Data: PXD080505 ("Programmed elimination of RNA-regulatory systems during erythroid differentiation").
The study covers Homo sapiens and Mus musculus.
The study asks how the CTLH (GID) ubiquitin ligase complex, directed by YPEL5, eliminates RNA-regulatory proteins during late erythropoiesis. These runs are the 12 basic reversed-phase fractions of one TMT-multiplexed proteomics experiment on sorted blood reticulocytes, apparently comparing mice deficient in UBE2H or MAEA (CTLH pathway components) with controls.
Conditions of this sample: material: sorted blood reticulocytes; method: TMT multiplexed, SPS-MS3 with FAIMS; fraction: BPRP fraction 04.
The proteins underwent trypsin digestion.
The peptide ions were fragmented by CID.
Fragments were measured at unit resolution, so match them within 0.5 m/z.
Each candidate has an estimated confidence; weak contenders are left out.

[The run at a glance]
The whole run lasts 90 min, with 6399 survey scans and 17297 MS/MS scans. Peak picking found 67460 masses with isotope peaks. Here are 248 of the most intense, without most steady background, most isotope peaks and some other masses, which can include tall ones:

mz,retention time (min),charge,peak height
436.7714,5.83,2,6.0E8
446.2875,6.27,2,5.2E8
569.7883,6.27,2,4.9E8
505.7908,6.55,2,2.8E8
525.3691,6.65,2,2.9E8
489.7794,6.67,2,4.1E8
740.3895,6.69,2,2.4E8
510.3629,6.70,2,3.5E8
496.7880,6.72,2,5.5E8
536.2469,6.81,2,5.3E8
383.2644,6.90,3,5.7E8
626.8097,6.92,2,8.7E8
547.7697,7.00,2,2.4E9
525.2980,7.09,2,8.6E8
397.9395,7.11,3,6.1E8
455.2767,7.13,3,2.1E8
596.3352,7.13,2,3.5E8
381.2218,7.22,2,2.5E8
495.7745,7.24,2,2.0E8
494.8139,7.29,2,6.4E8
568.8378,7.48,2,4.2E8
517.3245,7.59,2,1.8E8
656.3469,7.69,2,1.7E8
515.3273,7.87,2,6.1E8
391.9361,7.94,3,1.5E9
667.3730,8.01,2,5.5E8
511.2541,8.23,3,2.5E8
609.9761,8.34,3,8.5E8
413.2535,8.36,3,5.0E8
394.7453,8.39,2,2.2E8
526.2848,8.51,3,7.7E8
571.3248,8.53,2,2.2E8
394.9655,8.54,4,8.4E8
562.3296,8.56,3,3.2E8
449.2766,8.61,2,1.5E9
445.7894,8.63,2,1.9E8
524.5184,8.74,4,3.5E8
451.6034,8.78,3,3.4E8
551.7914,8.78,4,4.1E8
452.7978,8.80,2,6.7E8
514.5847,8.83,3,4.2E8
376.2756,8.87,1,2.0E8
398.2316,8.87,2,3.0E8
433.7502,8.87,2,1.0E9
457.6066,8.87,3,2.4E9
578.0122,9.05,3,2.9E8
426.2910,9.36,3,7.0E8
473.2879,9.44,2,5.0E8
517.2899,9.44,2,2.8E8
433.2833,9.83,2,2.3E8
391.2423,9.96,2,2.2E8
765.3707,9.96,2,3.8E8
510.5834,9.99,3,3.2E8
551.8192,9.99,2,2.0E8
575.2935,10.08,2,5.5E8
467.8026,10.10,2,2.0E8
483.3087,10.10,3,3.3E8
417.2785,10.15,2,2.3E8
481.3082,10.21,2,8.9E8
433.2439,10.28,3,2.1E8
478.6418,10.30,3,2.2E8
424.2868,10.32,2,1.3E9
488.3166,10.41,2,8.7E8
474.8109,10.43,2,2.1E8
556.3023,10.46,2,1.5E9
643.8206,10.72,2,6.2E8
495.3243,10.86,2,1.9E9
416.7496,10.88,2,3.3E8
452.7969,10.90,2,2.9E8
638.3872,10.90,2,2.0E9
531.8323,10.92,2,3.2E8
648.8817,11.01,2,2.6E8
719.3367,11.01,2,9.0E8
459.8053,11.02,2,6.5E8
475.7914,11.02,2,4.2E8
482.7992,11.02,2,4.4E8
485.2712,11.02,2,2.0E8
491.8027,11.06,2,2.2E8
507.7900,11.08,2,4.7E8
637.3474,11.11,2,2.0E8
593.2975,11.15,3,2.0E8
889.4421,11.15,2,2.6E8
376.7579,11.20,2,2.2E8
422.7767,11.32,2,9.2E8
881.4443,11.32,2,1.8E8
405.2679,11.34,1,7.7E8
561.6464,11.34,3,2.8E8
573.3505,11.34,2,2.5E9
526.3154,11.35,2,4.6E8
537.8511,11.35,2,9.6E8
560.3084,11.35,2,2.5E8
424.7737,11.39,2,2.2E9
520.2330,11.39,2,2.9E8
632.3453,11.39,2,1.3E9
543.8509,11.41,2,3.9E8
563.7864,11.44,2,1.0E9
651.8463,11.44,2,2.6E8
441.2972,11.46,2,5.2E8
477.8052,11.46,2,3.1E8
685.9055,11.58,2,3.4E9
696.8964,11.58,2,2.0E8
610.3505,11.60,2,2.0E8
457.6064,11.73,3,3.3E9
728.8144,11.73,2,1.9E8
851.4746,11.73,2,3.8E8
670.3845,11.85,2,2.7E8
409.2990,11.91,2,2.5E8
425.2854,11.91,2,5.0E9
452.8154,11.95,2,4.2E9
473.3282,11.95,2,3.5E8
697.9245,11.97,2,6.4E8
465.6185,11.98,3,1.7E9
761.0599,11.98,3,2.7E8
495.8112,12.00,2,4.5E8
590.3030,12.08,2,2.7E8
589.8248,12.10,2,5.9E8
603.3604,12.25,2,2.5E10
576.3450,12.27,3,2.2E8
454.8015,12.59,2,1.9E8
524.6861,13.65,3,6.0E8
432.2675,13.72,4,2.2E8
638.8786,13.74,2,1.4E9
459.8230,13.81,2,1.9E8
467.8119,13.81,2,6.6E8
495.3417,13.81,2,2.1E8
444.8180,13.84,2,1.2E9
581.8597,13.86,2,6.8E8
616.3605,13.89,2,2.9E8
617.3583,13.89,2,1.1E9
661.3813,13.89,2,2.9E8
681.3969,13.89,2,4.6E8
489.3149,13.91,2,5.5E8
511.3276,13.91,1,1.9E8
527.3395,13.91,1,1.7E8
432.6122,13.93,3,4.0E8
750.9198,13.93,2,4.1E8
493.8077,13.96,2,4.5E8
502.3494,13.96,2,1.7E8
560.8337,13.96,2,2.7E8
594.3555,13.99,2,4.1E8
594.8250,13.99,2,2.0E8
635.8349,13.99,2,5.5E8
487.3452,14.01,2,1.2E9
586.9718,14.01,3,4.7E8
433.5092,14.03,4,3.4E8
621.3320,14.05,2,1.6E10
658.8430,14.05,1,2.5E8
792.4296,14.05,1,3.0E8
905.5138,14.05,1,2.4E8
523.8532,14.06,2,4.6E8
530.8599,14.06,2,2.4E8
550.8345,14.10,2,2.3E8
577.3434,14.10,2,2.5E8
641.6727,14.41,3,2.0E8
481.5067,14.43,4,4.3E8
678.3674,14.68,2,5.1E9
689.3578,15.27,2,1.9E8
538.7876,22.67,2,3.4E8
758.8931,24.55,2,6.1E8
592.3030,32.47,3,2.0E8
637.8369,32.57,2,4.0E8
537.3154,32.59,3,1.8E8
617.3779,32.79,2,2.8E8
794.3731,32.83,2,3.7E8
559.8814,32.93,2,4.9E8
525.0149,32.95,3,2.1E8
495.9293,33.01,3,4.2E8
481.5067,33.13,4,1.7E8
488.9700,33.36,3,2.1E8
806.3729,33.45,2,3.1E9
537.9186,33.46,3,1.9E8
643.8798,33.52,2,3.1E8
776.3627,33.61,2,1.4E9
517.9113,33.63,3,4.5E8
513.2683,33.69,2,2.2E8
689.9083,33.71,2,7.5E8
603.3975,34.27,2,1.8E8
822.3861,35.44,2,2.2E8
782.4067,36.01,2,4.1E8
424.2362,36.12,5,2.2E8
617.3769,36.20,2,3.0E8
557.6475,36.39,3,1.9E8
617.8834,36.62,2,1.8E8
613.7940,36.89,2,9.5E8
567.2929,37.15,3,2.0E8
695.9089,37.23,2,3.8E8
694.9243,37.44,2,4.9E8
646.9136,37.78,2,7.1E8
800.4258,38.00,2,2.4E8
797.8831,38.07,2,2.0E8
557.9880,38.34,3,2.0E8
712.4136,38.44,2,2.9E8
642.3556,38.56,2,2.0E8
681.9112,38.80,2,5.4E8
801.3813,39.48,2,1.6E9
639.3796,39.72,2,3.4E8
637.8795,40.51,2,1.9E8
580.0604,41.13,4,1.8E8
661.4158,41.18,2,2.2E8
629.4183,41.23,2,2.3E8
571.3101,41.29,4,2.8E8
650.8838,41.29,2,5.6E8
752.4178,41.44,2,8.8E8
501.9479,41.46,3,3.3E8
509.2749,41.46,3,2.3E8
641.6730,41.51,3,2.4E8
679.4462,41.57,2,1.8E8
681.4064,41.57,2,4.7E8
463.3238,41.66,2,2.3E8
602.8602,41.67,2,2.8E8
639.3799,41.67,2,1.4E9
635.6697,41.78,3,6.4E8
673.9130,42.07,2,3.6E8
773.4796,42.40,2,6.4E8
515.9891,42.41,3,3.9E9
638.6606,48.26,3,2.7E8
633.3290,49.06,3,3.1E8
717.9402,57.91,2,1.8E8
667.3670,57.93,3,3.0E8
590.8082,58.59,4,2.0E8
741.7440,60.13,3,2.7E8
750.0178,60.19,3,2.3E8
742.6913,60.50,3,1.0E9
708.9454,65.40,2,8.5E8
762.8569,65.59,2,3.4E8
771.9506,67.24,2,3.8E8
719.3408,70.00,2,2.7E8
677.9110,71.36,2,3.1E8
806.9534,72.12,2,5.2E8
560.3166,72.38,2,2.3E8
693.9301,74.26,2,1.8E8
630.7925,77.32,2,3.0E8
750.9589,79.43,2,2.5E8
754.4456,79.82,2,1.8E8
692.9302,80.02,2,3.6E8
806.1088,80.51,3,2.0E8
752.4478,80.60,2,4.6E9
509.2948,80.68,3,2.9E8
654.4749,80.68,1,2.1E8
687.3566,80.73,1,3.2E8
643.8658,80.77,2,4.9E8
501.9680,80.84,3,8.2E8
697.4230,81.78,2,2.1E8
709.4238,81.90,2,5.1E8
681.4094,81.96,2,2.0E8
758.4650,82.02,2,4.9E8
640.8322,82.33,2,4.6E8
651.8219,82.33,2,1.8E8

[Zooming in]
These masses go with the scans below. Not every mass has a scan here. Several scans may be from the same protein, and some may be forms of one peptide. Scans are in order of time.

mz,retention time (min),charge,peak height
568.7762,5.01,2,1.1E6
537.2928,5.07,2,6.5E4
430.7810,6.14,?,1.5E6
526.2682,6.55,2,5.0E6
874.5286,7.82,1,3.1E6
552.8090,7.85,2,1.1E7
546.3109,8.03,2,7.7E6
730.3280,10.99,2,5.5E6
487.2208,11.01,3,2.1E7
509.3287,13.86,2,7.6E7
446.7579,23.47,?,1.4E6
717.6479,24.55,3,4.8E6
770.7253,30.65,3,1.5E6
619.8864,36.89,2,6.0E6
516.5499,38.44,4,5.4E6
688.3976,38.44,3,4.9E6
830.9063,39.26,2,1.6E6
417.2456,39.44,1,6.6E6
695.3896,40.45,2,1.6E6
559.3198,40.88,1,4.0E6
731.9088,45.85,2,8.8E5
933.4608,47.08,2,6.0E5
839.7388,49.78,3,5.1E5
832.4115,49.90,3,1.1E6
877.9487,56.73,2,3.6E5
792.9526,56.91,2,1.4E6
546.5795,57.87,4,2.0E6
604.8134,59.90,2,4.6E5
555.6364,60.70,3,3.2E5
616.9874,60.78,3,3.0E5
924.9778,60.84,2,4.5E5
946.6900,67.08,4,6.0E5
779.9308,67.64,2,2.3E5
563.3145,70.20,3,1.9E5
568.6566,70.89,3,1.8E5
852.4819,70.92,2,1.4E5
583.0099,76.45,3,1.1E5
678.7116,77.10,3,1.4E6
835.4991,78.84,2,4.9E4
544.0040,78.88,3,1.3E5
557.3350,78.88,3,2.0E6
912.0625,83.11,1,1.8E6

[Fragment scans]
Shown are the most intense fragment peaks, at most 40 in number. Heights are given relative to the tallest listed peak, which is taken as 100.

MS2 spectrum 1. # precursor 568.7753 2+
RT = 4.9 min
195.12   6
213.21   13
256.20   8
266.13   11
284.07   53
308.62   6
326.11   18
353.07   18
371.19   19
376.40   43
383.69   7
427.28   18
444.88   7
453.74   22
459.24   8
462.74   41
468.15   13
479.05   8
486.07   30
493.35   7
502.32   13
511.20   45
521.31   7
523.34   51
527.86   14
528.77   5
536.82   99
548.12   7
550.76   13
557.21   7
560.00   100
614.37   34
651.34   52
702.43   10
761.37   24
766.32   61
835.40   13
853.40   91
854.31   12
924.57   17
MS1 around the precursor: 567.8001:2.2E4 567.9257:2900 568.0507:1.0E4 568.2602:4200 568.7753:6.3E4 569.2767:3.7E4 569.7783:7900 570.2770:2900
Best match: DPASDQM[Oxidation]K[TMT6plex]
How sure: high, 99%
Labelled peaks: 195.12 (b2-H2O); 213.21 (b2); 256.20 (a3); 266.13 (b3-H2O); 284.07 (b3); 353.07 (b4-H2O); 371.19 (b4); 376.40 (y1); 383.69 (y4 2+); 427.28 (y5 2+); 453.74 (y6-H2O 2+); 462.74 (y6 2+); 468.15 (b5-H2O); 486.07 (b5); 502.32 (y7-H2O 2+); 511.20 (y7 2+); 523.34 (y2); 560.00 (parent-H2O 2+); 614.37 (b6); 651.34 (y3); 761.37 (b7); 766.32 (y4); 835.40 (y5-H2O); 853.40 (y5); 854.31 (y5 isotope); 924.57 (y6)

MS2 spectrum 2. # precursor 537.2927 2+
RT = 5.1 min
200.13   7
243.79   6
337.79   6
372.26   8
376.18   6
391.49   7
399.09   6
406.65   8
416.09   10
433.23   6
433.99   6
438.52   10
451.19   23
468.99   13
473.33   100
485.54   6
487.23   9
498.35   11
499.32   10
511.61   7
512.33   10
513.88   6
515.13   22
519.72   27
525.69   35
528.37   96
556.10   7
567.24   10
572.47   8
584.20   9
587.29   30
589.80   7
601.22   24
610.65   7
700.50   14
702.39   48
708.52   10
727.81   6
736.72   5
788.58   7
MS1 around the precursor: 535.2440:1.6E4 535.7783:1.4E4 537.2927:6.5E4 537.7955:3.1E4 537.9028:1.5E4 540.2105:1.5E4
Best match: ATAQDNPK[TMT6plex]
How sure: high, 99%
Labelled peaks: 372.26 (b4); 376.18 (y1); 451.19 (y6 2+); 473.33 (y2); 487.23 (b5); 528.37 (parent-H2O 2+); 584.20 (b6-NH3); 587.29 (y3); 601.22 (b6); 702.39 (y4)

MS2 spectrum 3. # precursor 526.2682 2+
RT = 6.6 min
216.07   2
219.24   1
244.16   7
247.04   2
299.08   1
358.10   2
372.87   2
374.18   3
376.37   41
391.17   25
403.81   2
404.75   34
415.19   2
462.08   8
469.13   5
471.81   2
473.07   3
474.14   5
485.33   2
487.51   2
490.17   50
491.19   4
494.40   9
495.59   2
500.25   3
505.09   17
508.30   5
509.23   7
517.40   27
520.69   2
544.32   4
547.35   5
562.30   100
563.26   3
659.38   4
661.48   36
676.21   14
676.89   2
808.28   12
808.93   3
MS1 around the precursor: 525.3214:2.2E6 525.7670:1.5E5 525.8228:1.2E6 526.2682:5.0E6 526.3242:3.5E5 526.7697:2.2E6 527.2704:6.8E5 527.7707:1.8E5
Best match: NEM[Oxidation]VGEK[TMT6plex]
How sure: high, 99%
Labelled peaks: 216.07 (a2); 244.16 (b2); 374.18 (b3-NH3); 376.37 (y1); 391.17 (b3); 404.75 (y5 2+); 473.07 (b4-NH3); 490.17 (b4); 491.19 (b4 isotope); 505.09 (y2); 517.40 (parent-H2O 2+); 544.32 (y3-H2O); 547.35 (b5); 562.30 (y3); 563.26 (y3 isotope); 659.38 (b6-NH3); 661.48 (y4); 676.21 (b6); 808.28 (y5)

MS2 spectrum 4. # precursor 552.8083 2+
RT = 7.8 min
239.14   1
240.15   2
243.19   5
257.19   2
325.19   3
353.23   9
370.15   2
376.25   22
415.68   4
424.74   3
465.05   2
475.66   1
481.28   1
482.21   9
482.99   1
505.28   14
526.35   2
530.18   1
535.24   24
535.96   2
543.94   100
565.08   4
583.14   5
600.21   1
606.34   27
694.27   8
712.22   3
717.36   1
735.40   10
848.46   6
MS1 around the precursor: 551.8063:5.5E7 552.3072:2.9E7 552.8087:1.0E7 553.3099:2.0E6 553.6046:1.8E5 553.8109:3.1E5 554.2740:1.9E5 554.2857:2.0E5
Best match: QQLETEK[TMT6plex]
How sure: high, 99%
Labelled peaks: 240.15 (b2-NH3); 257.19 (b2); 353.23 (b3-NH3); 370.15 (b3); 376.25 (y1); 415.68 (y5-H2O 2+); 424.74 (y5 2+); 482.21 (b4-NH3); 505.28 (y2); 543.94 (parent-H2O 2+); 583.14 (b5-NH3); 606.34 (y3); 712.22 (b6-NH3); 717.36 (y4-H2O); 735.40 (y4); 848.46 (y5)

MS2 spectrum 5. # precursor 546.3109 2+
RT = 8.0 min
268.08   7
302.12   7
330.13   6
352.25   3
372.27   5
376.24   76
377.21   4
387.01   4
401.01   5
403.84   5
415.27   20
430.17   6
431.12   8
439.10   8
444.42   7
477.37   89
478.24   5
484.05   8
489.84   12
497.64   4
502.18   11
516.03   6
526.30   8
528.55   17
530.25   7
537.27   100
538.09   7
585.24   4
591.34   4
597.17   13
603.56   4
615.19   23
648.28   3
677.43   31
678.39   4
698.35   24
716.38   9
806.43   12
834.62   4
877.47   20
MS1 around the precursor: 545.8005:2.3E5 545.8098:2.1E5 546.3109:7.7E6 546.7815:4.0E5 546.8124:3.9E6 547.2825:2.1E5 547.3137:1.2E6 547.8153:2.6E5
Best match: ITAEEATK[TMT6plex]
How sure: high, 99%
Labelled peaks: 268.08 (b3-H2O); 376.24 (y1); 377.21 (y1 isotope); 403.84 (y5 2+); 415.27 (b4); 477.37 (y2); 478.24 (y2 isotope); 489.84 (y7 2+); 526.30 (b5-H2O); 537.27 (parent-H2O 2+); 597.17 (b6-H2O); 615.19 (b6); 677.43 (y4); 678.39 (y4 isotope); 698.35 (b7-H2O); 716.38 (b7); 806.43 (y5); 877.47 (y6)

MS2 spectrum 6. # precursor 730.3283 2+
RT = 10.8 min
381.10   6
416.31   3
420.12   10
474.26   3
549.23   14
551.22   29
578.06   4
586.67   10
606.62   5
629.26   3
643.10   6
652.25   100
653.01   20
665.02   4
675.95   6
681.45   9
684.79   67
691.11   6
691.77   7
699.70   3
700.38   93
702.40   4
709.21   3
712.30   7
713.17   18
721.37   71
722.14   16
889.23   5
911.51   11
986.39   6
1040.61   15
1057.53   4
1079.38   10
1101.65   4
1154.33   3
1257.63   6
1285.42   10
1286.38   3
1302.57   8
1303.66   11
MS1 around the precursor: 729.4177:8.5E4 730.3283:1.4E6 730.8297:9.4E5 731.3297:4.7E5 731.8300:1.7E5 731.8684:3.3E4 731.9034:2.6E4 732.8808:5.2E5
Best match: [TMT6plex]-EGALC[Carbamidomethyl]EENMR, carrying a sodium ion in place of a proton (+21.982 Da) at an undetermined site
How sure: fairly high, 90%
Labelled peaks: 416.31 (b2); 420.12 (y3); 549.23 (y4); 551.22 (y9 2+); 700.38 (y5); 721.37 (parent-H2O 2+); 911.51 (b6); 1040.61 (b7); 1101.65 (y9); 1257.63 (a9); 1285.42 (b9); 1286.38 (b9 isotope)

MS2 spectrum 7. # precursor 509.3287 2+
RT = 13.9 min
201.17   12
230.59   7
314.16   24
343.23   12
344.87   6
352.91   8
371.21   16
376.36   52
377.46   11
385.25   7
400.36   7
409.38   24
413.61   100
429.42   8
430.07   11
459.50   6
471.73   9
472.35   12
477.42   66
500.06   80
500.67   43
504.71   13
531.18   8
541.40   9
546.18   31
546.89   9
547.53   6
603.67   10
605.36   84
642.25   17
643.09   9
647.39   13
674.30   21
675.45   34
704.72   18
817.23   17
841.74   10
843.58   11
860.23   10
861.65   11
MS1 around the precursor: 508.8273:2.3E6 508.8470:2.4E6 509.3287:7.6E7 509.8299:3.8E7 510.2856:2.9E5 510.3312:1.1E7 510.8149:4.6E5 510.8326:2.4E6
Best match: SLLVQTK[TMT6plex]
How sure: high, 98%
Labelled peaks: 201.17 (b2); 314.16 (b3); 352.91 (y4 2+); 376.36 (y1); 377.46 (y1 isotope); 385.25 (a4); 400.36 (y5-H2O 2+); 409.38 (y5 2+); 459.50 (y2-H2O); 477.42 (y2); 500.06 (parent-H2O 2+); 541.40 (b5); 605.36 (y3); 642.25 (b6); 643.09 (b6 isotope); 704.72 (y4)

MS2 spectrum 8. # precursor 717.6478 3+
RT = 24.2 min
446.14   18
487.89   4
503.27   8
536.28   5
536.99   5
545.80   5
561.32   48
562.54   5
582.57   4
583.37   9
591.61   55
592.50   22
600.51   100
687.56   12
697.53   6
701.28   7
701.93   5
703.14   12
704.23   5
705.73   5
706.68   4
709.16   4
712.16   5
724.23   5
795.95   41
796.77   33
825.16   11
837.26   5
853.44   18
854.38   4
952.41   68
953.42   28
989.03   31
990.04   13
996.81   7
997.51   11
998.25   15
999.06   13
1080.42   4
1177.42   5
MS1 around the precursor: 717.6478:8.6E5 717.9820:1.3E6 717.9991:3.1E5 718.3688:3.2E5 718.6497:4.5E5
Best match: [TMT6plex]-TDDYLDQPC[Carbamidomethyl]C[Carbamidomethyl]ETINR with a sodium ion in place of a proton (+21.982 Da); the site is not settled
How sure: fairly high, 90%
Labelled peaks: 446.14 (b2); 487.89 (y7 2+); 503.27 (y4); 536.28 (y8 2+); 561.32 (b3); 600.51 (y9 2+); 724.23 (b4); 795.95 (y12 2+); 825.16 (b11 2+); 837.26 (b5); 853.44 (y13 2+); 952.41 (b6); 953.42 (b6 isotope); 989.03 (b14 2+); 1080.42 (b7); 1177.42 (b8)

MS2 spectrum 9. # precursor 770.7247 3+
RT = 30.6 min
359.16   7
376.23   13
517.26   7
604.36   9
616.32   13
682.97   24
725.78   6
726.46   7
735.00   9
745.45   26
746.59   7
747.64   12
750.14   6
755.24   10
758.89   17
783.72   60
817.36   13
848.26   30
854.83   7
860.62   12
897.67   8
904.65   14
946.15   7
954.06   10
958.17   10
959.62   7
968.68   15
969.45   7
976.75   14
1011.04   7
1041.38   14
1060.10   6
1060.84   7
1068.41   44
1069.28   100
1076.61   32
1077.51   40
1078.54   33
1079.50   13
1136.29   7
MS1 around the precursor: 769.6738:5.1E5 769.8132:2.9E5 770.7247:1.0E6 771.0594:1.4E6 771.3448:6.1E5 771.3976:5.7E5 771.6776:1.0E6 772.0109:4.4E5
Best match: [TMT6plex]-EASGNEEFK[TMT6plex]DEIVNDR
How sure: high, 99%
Labelled peaks: 359.16 (b1); 517.26 (b3); 616.32 (y5); 682.97 (y9 2+); 725.78 (b9 2+); 745.45 (y6); 746.59 (y6 isotope); 747.64 (y10 2+); 783.72 (b10 2+); 817.36 (b6); 848.26 (b11 2+); 860.62 (y7 or y12-NH3 2+); 897.67 (y13 2+); 904.65 (b12 2+); 954.06 (b13 2+); 976.75 (y15 2+); 1011.04 (b14 2+); 1068.41 (b15 2+)

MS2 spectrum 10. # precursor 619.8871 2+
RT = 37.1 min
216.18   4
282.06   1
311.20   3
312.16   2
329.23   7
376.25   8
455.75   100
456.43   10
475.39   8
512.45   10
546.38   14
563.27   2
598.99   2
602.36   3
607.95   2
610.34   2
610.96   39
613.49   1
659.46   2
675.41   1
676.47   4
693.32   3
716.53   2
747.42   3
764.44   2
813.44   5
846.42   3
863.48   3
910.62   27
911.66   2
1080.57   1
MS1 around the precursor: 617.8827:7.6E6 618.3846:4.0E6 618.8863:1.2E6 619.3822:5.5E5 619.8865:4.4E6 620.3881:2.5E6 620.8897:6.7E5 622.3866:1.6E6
Best match: QSLPPGLAVK[TMT6plex]
How sure: high, 99%
Labelled peaks: 216.18 (b2); 311.20 (b3-H2O); 329.23 (b3); 376.25 (y1); 455.75 (y7 2+); 475.39 (y2); 512.45 (y8 2+); 546.38 (y3); 563.27 (b6-NH3); 610.96 (parent-H2O 2+); 659.46 (y4); 675.41 (b7-H2O); 676.47 (b7-NH3); 693.32 (b7); 716.53 (y5); 747.42 (b8-NH3); 764.44 (b8); 813.44 (y6); 846.42 (b9-NH3); 863.48 (b9); 910.62 (y7); 911.66 (y7 isotope)

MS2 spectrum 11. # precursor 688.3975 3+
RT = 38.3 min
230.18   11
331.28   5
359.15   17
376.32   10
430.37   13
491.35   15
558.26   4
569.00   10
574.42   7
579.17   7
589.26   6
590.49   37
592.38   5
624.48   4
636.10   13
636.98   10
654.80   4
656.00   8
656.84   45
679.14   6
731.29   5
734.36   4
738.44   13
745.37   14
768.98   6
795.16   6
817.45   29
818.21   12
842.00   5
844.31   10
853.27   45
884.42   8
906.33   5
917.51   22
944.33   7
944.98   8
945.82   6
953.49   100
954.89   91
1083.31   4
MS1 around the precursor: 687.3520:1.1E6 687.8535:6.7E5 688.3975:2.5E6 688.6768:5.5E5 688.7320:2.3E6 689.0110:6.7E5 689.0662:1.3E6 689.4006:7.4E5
Best match: [TMT6plex]-EAPPMEK[TMT6plex]PEVVK[TMT6plex] with a sodium ion in place of a proton (+21.982 Da) (unlocalised)
How sure: fairly high, 90%
Labelled peaks: 331.28 (a1); 359.15 (b1); 376.32 (y1); 430.37 (b2); 569.00 (y11 3+); 574.42 (y3); 624.48 (b4); 654.80 (y7 2+); 745.37 (b9 2+); 768.98 (y9 2+); 795.16 (b10 2+); 817.45 (y10 2+); 844.31 (b11 2+ or y11-H2O 2+); 853.27 (y11 2+); 906.33 (b6)

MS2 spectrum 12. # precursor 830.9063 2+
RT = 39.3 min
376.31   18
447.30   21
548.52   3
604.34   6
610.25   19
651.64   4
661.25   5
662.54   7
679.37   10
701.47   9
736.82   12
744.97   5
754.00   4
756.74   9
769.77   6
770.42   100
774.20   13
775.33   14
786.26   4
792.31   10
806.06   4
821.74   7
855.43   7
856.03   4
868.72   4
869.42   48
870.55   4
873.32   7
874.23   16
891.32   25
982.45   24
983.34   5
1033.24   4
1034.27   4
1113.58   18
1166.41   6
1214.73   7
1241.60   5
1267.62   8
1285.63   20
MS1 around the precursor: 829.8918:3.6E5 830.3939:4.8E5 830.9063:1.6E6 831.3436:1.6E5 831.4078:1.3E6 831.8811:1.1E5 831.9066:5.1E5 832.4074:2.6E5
Best match: STAC[Carbamidomethyl]QMLVC[Carbamidomethyl]YAK[TMT6plex]
How sure: high, 99%
Labelled peaks: 376.31 (y1); 447.30 (y2); 610.25 (y3); 661.25 (b6-H2O); 679.37 (b6); 701.47 (y9 2+); 736.82 (y10 2+); 770.42 (y4); 774.20 (b7-H2O); 775.33 (b7-NH3); 792.31 (b7); 869.42 (y5); 870.55 (y5 isotope); 873.32 (b8-H2O); 874.23 (b8-NH3); 891.32 (b8); 982.45 (y6); 983.34 (y6 isotope); 1034.27 (b9-NH3); 1113.58 (y7); 1214.73 (b10); 1241.60 (y8); 1267.62 (b11-H2O); 1285.63 (b11)

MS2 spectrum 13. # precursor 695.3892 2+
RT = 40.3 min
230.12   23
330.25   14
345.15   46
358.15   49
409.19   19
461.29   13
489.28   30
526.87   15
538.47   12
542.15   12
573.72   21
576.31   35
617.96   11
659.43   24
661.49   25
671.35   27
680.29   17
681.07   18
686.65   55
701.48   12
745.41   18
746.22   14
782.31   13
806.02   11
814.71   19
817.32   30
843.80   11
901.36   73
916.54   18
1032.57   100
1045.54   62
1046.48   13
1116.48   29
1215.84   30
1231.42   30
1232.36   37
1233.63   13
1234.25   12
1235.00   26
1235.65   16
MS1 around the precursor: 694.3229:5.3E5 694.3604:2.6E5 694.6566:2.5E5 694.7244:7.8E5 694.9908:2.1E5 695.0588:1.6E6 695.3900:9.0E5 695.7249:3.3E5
Best match: [TMT6plex]-QMSLGAVEAVR
How sure: high, 99%
Labelled peaks: 330.25 (a1); 345.15 (y3); 358.15 (b1); 461.29 (a2); 489.28 (b2); 576.31 (b3); 661.49 (a4); 671.35 (b4-H2O); 686.65 (parent-H2O 2+); 701.48 (y7); 814.71 (y8); 817.32 (b6); 901.36 (y9); 916.54 (b7); 1032.57 (y10); 1045.54 (b8); 1046.48 (b8 isotope); 1116.48 (b9); 1215.84 (b10)

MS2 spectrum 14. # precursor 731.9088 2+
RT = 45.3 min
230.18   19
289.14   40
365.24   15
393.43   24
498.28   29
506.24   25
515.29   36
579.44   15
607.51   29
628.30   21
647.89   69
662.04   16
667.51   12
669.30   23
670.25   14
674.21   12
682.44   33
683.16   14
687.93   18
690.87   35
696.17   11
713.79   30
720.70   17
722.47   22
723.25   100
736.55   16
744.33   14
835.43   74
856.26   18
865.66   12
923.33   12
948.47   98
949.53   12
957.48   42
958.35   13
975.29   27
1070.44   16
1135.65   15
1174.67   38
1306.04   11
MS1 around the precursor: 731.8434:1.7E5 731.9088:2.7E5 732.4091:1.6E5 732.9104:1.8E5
Best match: [TMT6plex]-YLTEVLPENR
How sure: high, 99%
Labelled peaks: 289.14 (y2); 365.24 (a1); 393.43 (b1); 498.28 (y4-NH3); 506.24 (b2); 515.29 (y4); 579.44 (a3); 607.51 (b3); 628.30 (y5); 723.25 (parent-H2O 2+); 736.55 (b4); 835.43 (b5); 856.26 (y7); 948.47 (b6); 949.53 (b6 isotope); 957.48 (y8); 958.35 (y8 isotope); 1070.44 (y9); 1174.67 (b8)

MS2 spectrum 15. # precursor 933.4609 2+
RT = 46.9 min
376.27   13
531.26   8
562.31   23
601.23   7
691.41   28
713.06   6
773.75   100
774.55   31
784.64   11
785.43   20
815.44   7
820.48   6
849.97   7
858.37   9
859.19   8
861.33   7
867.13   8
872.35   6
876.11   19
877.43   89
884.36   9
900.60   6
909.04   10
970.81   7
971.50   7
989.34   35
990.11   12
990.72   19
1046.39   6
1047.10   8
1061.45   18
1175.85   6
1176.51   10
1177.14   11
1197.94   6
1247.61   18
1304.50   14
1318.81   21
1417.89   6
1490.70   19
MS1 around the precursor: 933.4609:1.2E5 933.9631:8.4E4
Best match: M[Oxidation]ATEVAADALGEEWK[TMT6plex]
How sure: high, 99%
Labelled peaks: 376.27 (y1); 531.26 (y7 2+ or b5-NH3); 562.31 (y2); 601.23 (b6-H2O); 691.41 (y3); 773.75 (y12 2+); 815.44 (y13-H2O 2+); 820.48 (y4); 858.37 (b9-H2O); 876.11 (b9); 877.43 (y5); 971.50 (b10-H2O); 989.34 (b10); 990.72 (y6); 1046.39 (b11); 1061.45 (y7); 1176.51 (y8); 1247.61 (y9); 1304.50 (b13); 1318.81 (y10); 1417.89 (y11); 1490.70 (b14)

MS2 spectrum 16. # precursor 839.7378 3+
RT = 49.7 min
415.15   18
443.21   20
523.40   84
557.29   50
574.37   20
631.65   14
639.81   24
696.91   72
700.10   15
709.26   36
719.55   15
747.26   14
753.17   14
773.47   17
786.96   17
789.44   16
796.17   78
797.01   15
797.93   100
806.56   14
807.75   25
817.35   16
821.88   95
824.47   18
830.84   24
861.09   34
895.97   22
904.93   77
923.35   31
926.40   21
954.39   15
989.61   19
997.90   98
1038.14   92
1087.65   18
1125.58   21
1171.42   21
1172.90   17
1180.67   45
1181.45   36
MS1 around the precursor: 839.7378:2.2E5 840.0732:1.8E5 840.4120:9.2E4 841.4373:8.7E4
Best match: [TMT6plex]-NVPQEESLEDSDVDADFK[TMT6plex] with a sodium ion in place of a proton (+21.982 Da); the site is not settled
How sure: fairly high, 90%
Labelled peaks: 415.15 (a2); 443.21 (b2); 523.40 (y2); 631.65 (y9 2+); 696.91 (b10 2+); 709.26 (y4); 753.17 (y11 2+); 796.17 (y12 2+); 797.93 (b12 2+); 824.47 (y5); 861.09 (y13 2+); 895.97 (b14-H2O 2+); 904.93 (b14 2+); 923.35 (y6); 926.40 (b6); 989.61 (y15 2+); 997.90 (b16 2+); 1038.14 (y16 2+); 1087.65 (y17 2+); 1125.58 (y8)

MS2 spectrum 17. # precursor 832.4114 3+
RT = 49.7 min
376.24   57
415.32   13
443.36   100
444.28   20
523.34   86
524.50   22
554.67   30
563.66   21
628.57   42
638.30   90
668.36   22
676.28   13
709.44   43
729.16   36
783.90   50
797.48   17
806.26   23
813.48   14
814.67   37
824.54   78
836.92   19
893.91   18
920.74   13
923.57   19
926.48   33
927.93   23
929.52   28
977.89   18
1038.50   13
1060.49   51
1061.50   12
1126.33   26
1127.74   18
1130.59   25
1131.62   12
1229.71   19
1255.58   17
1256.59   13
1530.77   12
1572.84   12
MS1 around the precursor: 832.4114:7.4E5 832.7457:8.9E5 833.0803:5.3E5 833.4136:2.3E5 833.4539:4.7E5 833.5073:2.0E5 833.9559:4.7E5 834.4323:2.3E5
Against scan 16, the neutral mass is about 21.98 Da lighter. The peaks in common include that scan's b2, b6, y2, y4, y5 and y6. Moved by the same mass, divided by the ion's charge: scan 16's b14 2+ to 893.91.
Best match: [TMT6plex]-NVPQEESLEDSDVDADFK[TMT6plex]
How sure: high, 99%
Labelled peaks: 376.24 (y1); 415.32 (a2); 443.36 (b2); 444.28 (b2 isotope); 523.34 (y2); 524.50 (y2 isotope); 563.66 (y8 2+ or b8 2+); 628.57 (b9 2+); 638.30 (y3); 668.36 (b4); 676.28 (y10-H2O 2+); 709.44 (y4); 729.16 (b11 2+); 797.48 (b5); 824.54 (y5); 893.91 (b14 2+); 920.74 (b15-H2O 2+); 923.57 (y6); 926.48 (b6); 929.52 (b15 2+); 977.89 (b16-H2O 2+); 1038.50 (y7); 1060.49 (b17 2+); 1255.58 (b9); 1256.59 (b9 isotope); 1572.84 (b12)

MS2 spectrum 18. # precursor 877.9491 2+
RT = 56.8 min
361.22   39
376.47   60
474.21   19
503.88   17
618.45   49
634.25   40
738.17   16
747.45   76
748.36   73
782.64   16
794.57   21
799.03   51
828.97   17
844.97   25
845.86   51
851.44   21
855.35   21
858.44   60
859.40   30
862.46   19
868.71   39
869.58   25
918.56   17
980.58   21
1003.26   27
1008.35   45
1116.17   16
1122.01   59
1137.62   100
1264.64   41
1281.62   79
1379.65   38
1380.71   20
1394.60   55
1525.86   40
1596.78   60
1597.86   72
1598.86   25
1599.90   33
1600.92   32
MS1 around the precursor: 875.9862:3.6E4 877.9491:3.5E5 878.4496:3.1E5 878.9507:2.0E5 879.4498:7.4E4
Best match: [TMT6plex]-MIC[Carbamidomethyl]NMEELEK[TMT6plex]
How sure: high, 99%
Labelled peaks: 361.22 (b1); 376.47 (y1); 474.21 (b2); 618.45 (y3); 634.25 (b3); 747.45 (y4); 851.44 (a5); 862.46 (b5-NH3); 868.71 (parent-H2O 2+); 1008.35 (b6); 1137.62 (b7); 1281.62 (y8); 1379.65 (b9); 1380.71 (b9 isotope); 1394.60 (y9)

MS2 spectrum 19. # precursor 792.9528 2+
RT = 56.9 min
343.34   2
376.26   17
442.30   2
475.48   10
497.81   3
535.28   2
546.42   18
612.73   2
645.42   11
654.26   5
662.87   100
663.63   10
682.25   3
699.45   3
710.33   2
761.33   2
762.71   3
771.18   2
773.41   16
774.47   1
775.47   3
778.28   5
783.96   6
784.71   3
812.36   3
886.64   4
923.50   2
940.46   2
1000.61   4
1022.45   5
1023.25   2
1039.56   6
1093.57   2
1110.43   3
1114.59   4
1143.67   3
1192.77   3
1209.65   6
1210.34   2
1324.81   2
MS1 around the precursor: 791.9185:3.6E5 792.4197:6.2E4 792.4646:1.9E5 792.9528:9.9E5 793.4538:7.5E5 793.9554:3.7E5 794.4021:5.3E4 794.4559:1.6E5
Best match: MEPLNNLQVAVK[TMT6plex]
How sure: high, 99%
Labelled peaks: 376.26 (y1); 475.48 (y2); 546.42 (y3); 645.42 (y4); 662.87 (y10 2+); 682.25 (b6-NH3); 699.45 (b6); 773.41 (y5); 774.47 (y5 isotope); 783.96 (parent-H2O 2+); 812.36 (b7); 886.64 (y6); 923.50 (b8-NH3); 940.46 (b8); 1000.61 (y7); 1022.45 (b9-NH3); 1023.25 (b9-NH3 isotope); 1039.56 (b9); 1093.57 (b10-NH3); 1110.43 (b10); 1114.59 (y8); 1192.77 (b11-NH3); 1209.65 (b11)

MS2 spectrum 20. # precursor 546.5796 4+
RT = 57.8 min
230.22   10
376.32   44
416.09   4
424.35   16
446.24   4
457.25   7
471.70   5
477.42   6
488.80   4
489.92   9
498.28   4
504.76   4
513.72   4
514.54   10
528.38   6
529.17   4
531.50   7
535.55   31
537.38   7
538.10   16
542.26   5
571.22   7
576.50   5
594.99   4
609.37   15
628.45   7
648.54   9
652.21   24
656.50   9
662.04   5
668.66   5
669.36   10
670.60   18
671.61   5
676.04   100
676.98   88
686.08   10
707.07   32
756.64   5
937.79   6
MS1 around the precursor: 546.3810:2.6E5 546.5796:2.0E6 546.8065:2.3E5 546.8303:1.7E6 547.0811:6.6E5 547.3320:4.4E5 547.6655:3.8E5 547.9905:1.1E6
Best match: not identified

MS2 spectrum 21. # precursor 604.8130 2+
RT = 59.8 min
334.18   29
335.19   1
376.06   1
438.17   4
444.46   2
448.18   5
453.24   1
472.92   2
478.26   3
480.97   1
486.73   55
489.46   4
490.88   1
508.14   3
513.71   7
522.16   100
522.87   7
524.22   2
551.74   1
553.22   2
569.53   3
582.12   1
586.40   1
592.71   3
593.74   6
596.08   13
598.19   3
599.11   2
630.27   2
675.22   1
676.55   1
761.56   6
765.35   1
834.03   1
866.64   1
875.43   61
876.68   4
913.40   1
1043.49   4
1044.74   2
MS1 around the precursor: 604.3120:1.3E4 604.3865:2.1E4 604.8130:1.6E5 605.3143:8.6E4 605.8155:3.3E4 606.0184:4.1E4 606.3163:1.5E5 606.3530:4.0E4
Best match: [TMT6plex]-LTGEMNPAF
How sure: high, 99%
Labelled peaks: 334.18 (y3); 444.46 (b2); 448.18 (y4); 596.08 (parent-H2O 2+); 761.56 (b5); 875.43 (b6); 1043.49 (b8)

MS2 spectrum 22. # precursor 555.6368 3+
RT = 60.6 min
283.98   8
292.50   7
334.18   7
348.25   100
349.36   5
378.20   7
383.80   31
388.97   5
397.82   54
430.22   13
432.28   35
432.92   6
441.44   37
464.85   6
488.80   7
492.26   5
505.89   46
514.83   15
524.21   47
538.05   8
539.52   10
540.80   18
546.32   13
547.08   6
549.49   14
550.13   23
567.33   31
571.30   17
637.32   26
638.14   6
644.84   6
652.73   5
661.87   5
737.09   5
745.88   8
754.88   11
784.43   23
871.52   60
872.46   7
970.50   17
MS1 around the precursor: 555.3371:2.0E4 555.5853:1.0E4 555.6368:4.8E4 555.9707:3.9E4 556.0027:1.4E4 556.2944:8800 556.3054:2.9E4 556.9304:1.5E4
Best match: [TMT6plex]-SLHQVSFLFSDR
How sure: high, 99%
Labelled peaks: 348.25 (b4 2+); 383.80 (y6-H2O 2+); 397.82 (b5 2+); 430.22 (b2); 432.28 (b6-H2O 2+); 441.44 (b6 2+); 505.89 (b7-H2O 2+); 514.83 (b7 2+); 524.21 (y4); 540.80 (y9-H2O 2+); 567.33 (b3); 571.30 (b8 2+); 637.32 (y5); 638.14 (y5 isotope); 644.84 (b9 2+); 745.88 (b11 2+); 784.43 (y6); 871.52 (y7); 872.46 (y7 isotope); 970.50 (y8)

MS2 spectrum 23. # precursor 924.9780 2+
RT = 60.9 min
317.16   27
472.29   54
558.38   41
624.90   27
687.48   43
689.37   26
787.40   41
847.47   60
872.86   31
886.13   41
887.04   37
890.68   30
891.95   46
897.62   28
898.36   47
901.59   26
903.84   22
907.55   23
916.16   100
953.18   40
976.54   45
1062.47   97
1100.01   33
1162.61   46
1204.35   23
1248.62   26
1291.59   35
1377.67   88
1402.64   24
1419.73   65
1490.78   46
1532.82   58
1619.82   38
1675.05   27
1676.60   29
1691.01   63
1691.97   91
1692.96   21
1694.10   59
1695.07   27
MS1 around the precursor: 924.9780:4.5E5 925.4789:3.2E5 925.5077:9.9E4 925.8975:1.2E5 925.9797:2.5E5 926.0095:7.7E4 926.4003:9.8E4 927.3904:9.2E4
Best match: [TMT6plex]-SLQEC[Carbamidomethyl]SQWELALR
How sure: high, 99%
Labelled peaks: 317.16 (b1); 472.29 (y4); 558.38 (b3); 687.48 (b4); 787.40 (y6); 847.47 (b5); 897.62 (y7-H2O); 916.16 (parent-H2O 2+); 1062.47 (b7); 1162.61 (y9); 1248.62 (b8); 1291.59 (y10); 1377.67 (b9); 1402.64 (y11-NH3); 1419.73 (y11); 1490.78 (b10); 1532.82 (y12); 1675.05 (b12)

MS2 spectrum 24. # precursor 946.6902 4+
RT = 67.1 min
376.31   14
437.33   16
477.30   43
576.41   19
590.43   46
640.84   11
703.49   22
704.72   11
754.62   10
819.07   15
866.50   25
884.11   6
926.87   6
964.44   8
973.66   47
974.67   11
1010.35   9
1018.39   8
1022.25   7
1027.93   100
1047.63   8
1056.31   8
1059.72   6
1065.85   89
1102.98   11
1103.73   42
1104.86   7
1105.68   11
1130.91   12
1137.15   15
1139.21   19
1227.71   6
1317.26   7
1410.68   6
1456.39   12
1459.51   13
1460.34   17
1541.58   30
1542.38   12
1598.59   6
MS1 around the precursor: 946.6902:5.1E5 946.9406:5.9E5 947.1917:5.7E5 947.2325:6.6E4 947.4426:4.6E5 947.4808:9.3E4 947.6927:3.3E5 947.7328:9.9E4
Best match: [TMT6plex]-RQDEDYDEQVEESLQDEDDNDVYILTK[TMT6plex] + a sodium ion in place of a proton (+21.982 Da) (site open)
How sure: fairly high, 90%
Labelled peaks: 376.31 (y1); 437.33 (b5 2+); 477.30 (y2); 576.41 (b7 2+); 590.43 (y3); 640.84 (b8 2+); 703.49 (y4); 754.62 (b10 2+); 819.07 (b11 2+); 866.50 (y5); 926.87 (b13 2+); 1010.35 (y15 2+); 1018.39 (b6-H2O); 1047.63 (b15 2+); 1139.21 (y17 2+); 1317.26 (y20 2+); 1456.39 (y22 2+); 1459.51 (b22 2+); 1541.58 (b23 2+)

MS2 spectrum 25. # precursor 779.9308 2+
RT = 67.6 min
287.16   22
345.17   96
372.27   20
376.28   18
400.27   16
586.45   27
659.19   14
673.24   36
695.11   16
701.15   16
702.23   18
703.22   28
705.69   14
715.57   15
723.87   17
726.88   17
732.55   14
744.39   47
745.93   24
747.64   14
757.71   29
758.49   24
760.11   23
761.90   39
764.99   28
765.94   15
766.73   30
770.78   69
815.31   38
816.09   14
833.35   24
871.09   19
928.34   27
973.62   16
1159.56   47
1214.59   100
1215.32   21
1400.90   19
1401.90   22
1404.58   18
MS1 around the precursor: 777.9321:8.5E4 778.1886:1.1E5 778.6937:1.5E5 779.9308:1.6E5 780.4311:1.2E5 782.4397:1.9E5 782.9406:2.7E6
Best match: [TMT6plex]-GIWSAALNGDLGR
How sure: high, 99%
Labelled peaks: 287.16 (b1); 345.17 (y3); 372.27 (a2); 400.27 (b2); 586.45 (b3); 673.24 (b4); 744.39 (y7 or b5); 770.78 (parent-H2O 2+); 815.31 (y8); 1159.56 (y11); 1214.59 (b10)

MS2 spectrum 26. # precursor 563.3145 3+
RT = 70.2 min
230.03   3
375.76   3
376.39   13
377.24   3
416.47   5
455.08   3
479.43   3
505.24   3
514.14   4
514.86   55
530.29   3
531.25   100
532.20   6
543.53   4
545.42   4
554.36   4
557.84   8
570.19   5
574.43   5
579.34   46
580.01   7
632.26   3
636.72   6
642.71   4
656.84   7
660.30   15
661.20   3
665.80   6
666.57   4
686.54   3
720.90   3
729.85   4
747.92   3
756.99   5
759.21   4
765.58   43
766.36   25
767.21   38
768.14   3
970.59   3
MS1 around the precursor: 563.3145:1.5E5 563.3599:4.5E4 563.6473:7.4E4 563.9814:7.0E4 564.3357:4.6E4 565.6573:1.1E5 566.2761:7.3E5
Best match: [TMT6plex]-SVDEVFGEVVK[TMT6plex] plus a sodium ion in place of a proton (+21.982 Da), site not determined
How sure: fairly high, 90%
Labelled peaks: 376.39 (y1); 377.24 (y1 isotope); 514.86 (y7 2+); 531.25 (b3); 532.20 (b3 isotope); 557.84 (b8 2+); 574.43 (y3); 579.34 (y8 2+); 656.84 (b10 2+); 660.30 (b4); 661.20 (b4 isotope); 686.54 (y10 2+)

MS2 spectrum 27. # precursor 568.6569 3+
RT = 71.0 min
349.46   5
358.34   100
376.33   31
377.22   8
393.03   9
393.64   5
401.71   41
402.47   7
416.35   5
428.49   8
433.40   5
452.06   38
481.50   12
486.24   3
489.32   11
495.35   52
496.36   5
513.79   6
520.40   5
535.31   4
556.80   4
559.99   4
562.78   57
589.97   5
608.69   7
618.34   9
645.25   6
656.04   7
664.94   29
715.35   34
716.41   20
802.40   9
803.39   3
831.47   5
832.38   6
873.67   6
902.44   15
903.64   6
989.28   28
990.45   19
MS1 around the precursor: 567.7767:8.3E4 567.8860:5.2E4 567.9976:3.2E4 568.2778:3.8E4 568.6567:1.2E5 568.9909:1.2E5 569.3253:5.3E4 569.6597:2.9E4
Best match: [TMT6plex]-IGNMWASPELK[TMT6plex]
How sure: high, 99%
Labelled peaks: 358.34 (y4 2+ or y1-H2O); 376.33 (y1); 377.22 (y1 isotope); 401.71 (y5 2+); 416.35 (b5 2+); 452.06 (b6 2+); 489.32 (y2); 495.35 (b7 2+); 562.78 (parent-H2O 3+); 618.34 (y3); 645.25 (b4); 664.94 (b10 2+); 715.35 (y4); 716.41 (y4 isotope); 802.40 (y5); 803.39 (y5 isotope); 831.47 (b5); 902.44 (b6)

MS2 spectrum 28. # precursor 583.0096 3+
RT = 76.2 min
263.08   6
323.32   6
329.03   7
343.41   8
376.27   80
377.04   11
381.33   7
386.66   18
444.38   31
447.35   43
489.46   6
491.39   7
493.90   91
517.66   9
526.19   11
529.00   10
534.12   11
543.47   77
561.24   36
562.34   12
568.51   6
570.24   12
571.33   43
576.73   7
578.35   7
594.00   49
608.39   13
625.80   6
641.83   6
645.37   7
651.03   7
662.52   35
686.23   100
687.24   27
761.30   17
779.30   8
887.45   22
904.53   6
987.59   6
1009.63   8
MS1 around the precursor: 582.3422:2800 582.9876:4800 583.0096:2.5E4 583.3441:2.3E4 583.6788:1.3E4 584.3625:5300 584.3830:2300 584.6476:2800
Best match: [TMT6plex]-IPNAFDVVTNAK[TMT6plex]
How sure: high, 99%
Labelled peaks: 343.41 (b1); 376.27 (y1); 381.33 (y5 2+); 386.66 (b5 2+); 444.38 (b6 2+); 447.35 (y2); 493.90 (b7 2+); 526.19 (a3); 543.47 (b8 2+); 561.24 (y3); 562.34 (y3 isotope); 594.00 (b9 2+); 608.39 (b4-NH3); 641.83 (b10-H2O 2+); 651.03 (b10 2+); 662.52 (y4); 686.23 (b11 2+); 761.30 (y5); 887.45 (b6)

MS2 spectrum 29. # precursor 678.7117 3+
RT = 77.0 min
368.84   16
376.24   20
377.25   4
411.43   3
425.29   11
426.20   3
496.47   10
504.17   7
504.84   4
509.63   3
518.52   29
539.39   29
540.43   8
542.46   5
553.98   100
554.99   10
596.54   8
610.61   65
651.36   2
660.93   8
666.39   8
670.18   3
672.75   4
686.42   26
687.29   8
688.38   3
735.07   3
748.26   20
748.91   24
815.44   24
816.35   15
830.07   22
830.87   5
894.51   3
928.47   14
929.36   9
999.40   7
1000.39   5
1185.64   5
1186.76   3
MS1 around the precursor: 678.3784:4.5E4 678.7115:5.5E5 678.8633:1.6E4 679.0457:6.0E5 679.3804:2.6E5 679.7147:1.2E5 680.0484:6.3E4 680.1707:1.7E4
Best match: [TMT6plex]-SPQHGLWALEFYK[TMT6plex]
How sure: high, 99%
Labelled peaks: 368.84 (b5 2+); 376.24 (y1); 377.25 (y1 isotope); 425.29 (b6 2+); 518.52 (b7 2+); 539.39 (y2); 540.43 (y2 isotope); 542.46 (b3); 553.98 (b8 2+); 610.61 (b9 2+); 651.36 (a4); 672.75 (parent-H2O 3+); 686.42 (y3); 687.29 (y3 isotope); 748.26 (b11 2+); 815.44 (y4); 816.35 (y4 isotope); 830.07 (b12 2+); 928.47 (y5); 929.36 (y5 isotope); 999.40 (y6); 1000.39 (y6 isotope); 1185.64 (y7); 1186.76 (y7 isotope)

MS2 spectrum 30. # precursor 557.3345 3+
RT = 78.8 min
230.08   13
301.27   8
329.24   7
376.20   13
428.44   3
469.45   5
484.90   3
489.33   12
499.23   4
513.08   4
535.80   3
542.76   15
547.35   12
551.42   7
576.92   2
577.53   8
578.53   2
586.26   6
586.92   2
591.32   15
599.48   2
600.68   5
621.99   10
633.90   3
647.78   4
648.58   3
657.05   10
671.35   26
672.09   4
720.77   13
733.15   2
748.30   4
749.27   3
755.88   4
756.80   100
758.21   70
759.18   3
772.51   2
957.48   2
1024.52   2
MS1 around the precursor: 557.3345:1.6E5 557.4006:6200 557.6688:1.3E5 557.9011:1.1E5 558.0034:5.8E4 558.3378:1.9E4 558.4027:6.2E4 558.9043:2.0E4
Best match: [TMT6plex]-VVAFSPVTELK[TMT6plex] with a sodium ion in place of a proton (+21.982 Da); the site is not settled
How sure: fairly high, 90%
Labelled peaks: 301.27 (a1); 329.24 (b1); 376.20 (y1); 428.44 (b2); 469.45 (y6 2+); 489.33 (y2); 499.23 (b3); 513.08 (y7 2+); 551.42 (parent-H2O 3+); 586.26 (y8 2+); 591.32 (b9 2+); 621.99 (y9 2+); 647.78 (b10 2+); 671.35 (y10 2+); 1024.52 (y7)

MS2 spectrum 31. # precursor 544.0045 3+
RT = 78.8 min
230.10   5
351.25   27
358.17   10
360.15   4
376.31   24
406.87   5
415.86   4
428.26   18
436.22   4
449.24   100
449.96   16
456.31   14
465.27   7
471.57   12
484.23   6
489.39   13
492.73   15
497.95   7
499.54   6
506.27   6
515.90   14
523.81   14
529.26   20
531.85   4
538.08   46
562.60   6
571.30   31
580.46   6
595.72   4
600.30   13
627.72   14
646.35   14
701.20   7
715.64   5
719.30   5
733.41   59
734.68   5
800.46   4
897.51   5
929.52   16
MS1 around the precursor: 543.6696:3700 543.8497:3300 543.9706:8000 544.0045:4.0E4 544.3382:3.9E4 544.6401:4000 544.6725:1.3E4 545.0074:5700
Compared with scan 30, this peptide measures about 39.99 Da lighter. The peaks in common include that scan's b2, y1 and y2. Shifted by that mass, divided by the ion's charge: that scan's b9 2+ to 571.30, b10 2+ to 627.72, y6 2+ to 449.24, y7 2+ to 492.73.
Best match: [TMT6plex]-VVAFSPVTE[Dehydrated]LK[TMT6plex]
How sure: medium, 80%
Other possibilities: [TMT6plex]-VVAFSPVT[Dehydrated]ELK[TMT6plex], very low, 5%
Labelled peaks under the best match: 351.25 (y4 2+); 358.17 (b5-H2O 2+ or y1-H2O); 376.31 (y1); 406.87 (b6-H2O 2+); 415.86 (b6 2+); 428.26 (b2); 449.24 (y6 2+); 456.31 (b7-H2O 2+); 465.27 (b7 2+); 489.39 (y2); 492.73 (y7 2+); 515.90 (b8 2+); 538.08 (parent-H2O 3+); 571.30 (b9 2+); 600.30 (y3); 627.72 (b10 2+); 646.35 (b4); 733.41 (b5); 800.46 (y5); 897.51 (y6); 929.52 (b7)

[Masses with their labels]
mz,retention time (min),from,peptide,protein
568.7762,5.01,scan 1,DPASDQM[Oxidation]K[TMT6plex],Cat
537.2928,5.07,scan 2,ATAQDNPK[TMT6plex],Aifm1
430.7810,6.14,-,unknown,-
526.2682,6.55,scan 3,NEM[Oxidation]VGEK[TMT6plex],Hars1
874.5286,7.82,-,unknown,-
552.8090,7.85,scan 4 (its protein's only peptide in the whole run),QQLETEK[TMT6plex],Ezr (rests on one peptide)
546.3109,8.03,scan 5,ITAEEATK[TMT6plex],Pfkm (or a close relative)
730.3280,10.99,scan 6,[TMT6plex]-EGALC[Carbamidomethyl]EENMR with a sodium ion in place of a proton (+21.982 Da) (unlocalised),Eef2
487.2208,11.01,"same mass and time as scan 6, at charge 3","[TMT6plex]-EGALC[Carbamidomethyl]EENMR, carrying a sodium ion in place of a proton (+21.982 Da) at an undetermined site",Eef2
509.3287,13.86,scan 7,SLLVQTK[TMT6plex],Rpl3
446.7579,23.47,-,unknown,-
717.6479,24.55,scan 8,[TMT6plex]-TDDYLDQPC[Carbamidomethyl]C[Carbamidomethyl]ETINR with a sodium ion in place of a proton (+21.982 Da); the site is not settled,Gdi2
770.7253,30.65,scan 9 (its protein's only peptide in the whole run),[TMT6plex]-EASGNEEFK[TMT6plex]DEIVNDR,Smg6 (rests on one peptide)
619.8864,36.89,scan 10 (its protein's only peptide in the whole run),QSLPPGLAVK[TMT6plex],Rpl38 (rests on one peptide)
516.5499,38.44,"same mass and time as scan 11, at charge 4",[TMT6plex]-EAPPMEK[TMT6plex]PEVVK[TMT6plex] with a sodium ion in place of a proton (+21.982 Da); the site is not settled,Rps15
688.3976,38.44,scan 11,"[TMT6plex]-EAPPMEK[TMT6plex]PEVVK[TMT6plex], carrying a sodium ion in place of a proton (+21.982 Da) at an undetermined site",Rps15
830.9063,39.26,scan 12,STAC[Carbamidomethyl]QMLVC[Carbamidomethyl]YAK[TMT6plex],Ipo5
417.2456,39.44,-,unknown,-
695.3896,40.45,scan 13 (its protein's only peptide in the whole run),[TMT6plex]-QMSLGAVEAVR,Slc25a39 (rests on one peptide)
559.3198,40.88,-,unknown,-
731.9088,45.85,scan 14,[TMT6plex]-YLTEVLPENR,Kntc1
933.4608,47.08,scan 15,M[Oxidation]ATEVAADALGEEWK[TMT6plex],Rps6
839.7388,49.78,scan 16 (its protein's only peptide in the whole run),"[TMT6plex]-NVPQEESLEDSDVDADFK[TMT6plex] plus a sodium ion in place of a proton (+21.982 Da), site not determined",Kpna3 (rests on one peptide)
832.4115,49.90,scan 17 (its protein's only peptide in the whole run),[TMT6plex]-NVPQEESLEDSDVDADFK[TMT6plex],Kpna3 (rests on one peptide)
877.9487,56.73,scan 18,[TMT6plex]-MIC[Carbamidomethyl]NMEELEK[TMT6plex],Ipo9
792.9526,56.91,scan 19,MEPLNNLQVAVK[TMT6plex],Ap1b1 (or a close relative)
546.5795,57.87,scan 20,unknown,-
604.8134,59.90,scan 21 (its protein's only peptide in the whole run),[TMT6plex]-LTGEMNPAF,Ifit1 (rests on one peptide)
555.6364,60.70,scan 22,[TMT6plex]-SLHQVSFLFSDR,Cat
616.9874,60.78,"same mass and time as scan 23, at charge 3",[TMT6plex]-SLQEC[Carbamidomethyl]SQWELALR,Kntc1
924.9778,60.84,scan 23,[TMT6plex]-SLQEC[Carbamidomethyl]SQWELALR,Kntc1
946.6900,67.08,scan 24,[TMT6plex]-RQDEDYDEQVEESLQDEDDNDVYILTK[TMT6plex] with a sodium ion in place of a proton (+21.982 Da) (unlocalised),Ipo5
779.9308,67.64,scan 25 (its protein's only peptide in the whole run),[TMT6plex]-GIWSAALNGDLGR,Ankrd39 (rests on one peptide)
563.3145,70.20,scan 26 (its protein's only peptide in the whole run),"[TMT6plex]-SVDEVFGEVVK[TMT6plex], carrying a sodium ion in place of a proton (+21.982 Da) at an undetermined site",Cmpk1 (rests on one peptide)
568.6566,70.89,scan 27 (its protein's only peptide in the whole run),[TMT6plex]-IGNMWASPELK[TMT6plex],Sec16a (rests on one peptide)
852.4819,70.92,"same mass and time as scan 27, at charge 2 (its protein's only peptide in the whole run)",[TMT6plex]-IGNMWASPELK[TMT6plex],Sec16a (rests on one peptide)
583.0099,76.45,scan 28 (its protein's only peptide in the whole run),[TMT6plex]-IPNAFDVVTNAK[TMT6plex],Mapk7 (rests on one peptide)
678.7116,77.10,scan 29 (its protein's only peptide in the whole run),[TMT6plex]-SPQHGLWALEFYK[TMT6plex],Btnl10 (rests on one peptide)
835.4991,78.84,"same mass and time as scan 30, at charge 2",[TMT6plex]-VVAFSPVTELK[TMT6plex] with a sodium ion in place of a proton (+21.982 Da) (unlocalised),Pfkl
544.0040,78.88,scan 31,[TMT6plex]-VVAFSPVTE[Dehydrated]LK[TMT6plex] (site uncertain),Pfkl
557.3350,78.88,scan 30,"[TMT6plex]-VVAFSPVTELK[TMT6plex] and a sodium ion in place of a proton (+21.982 Da), position not fixed by the fragments",Pfkl
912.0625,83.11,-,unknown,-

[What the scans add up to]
- Scans 1 and 22: 2 peptides of Catalase (Cat, P24270). These scans cover residues 6-13 and 192-203 of its 527 residues.
- Scans 12 and 24: 2 peptides of Importin-5 (Ipo5, Q8BKC5). These scans cover residues 679-690 and 815-841 of its 1097 residues.
- Scans 14 and 23: 2 peptides of Kinetochore-associated protein 1 (Kntc1, Q8C3Y4). These scans cover residues 391-400 and 1261-1273 of its 2207 residues.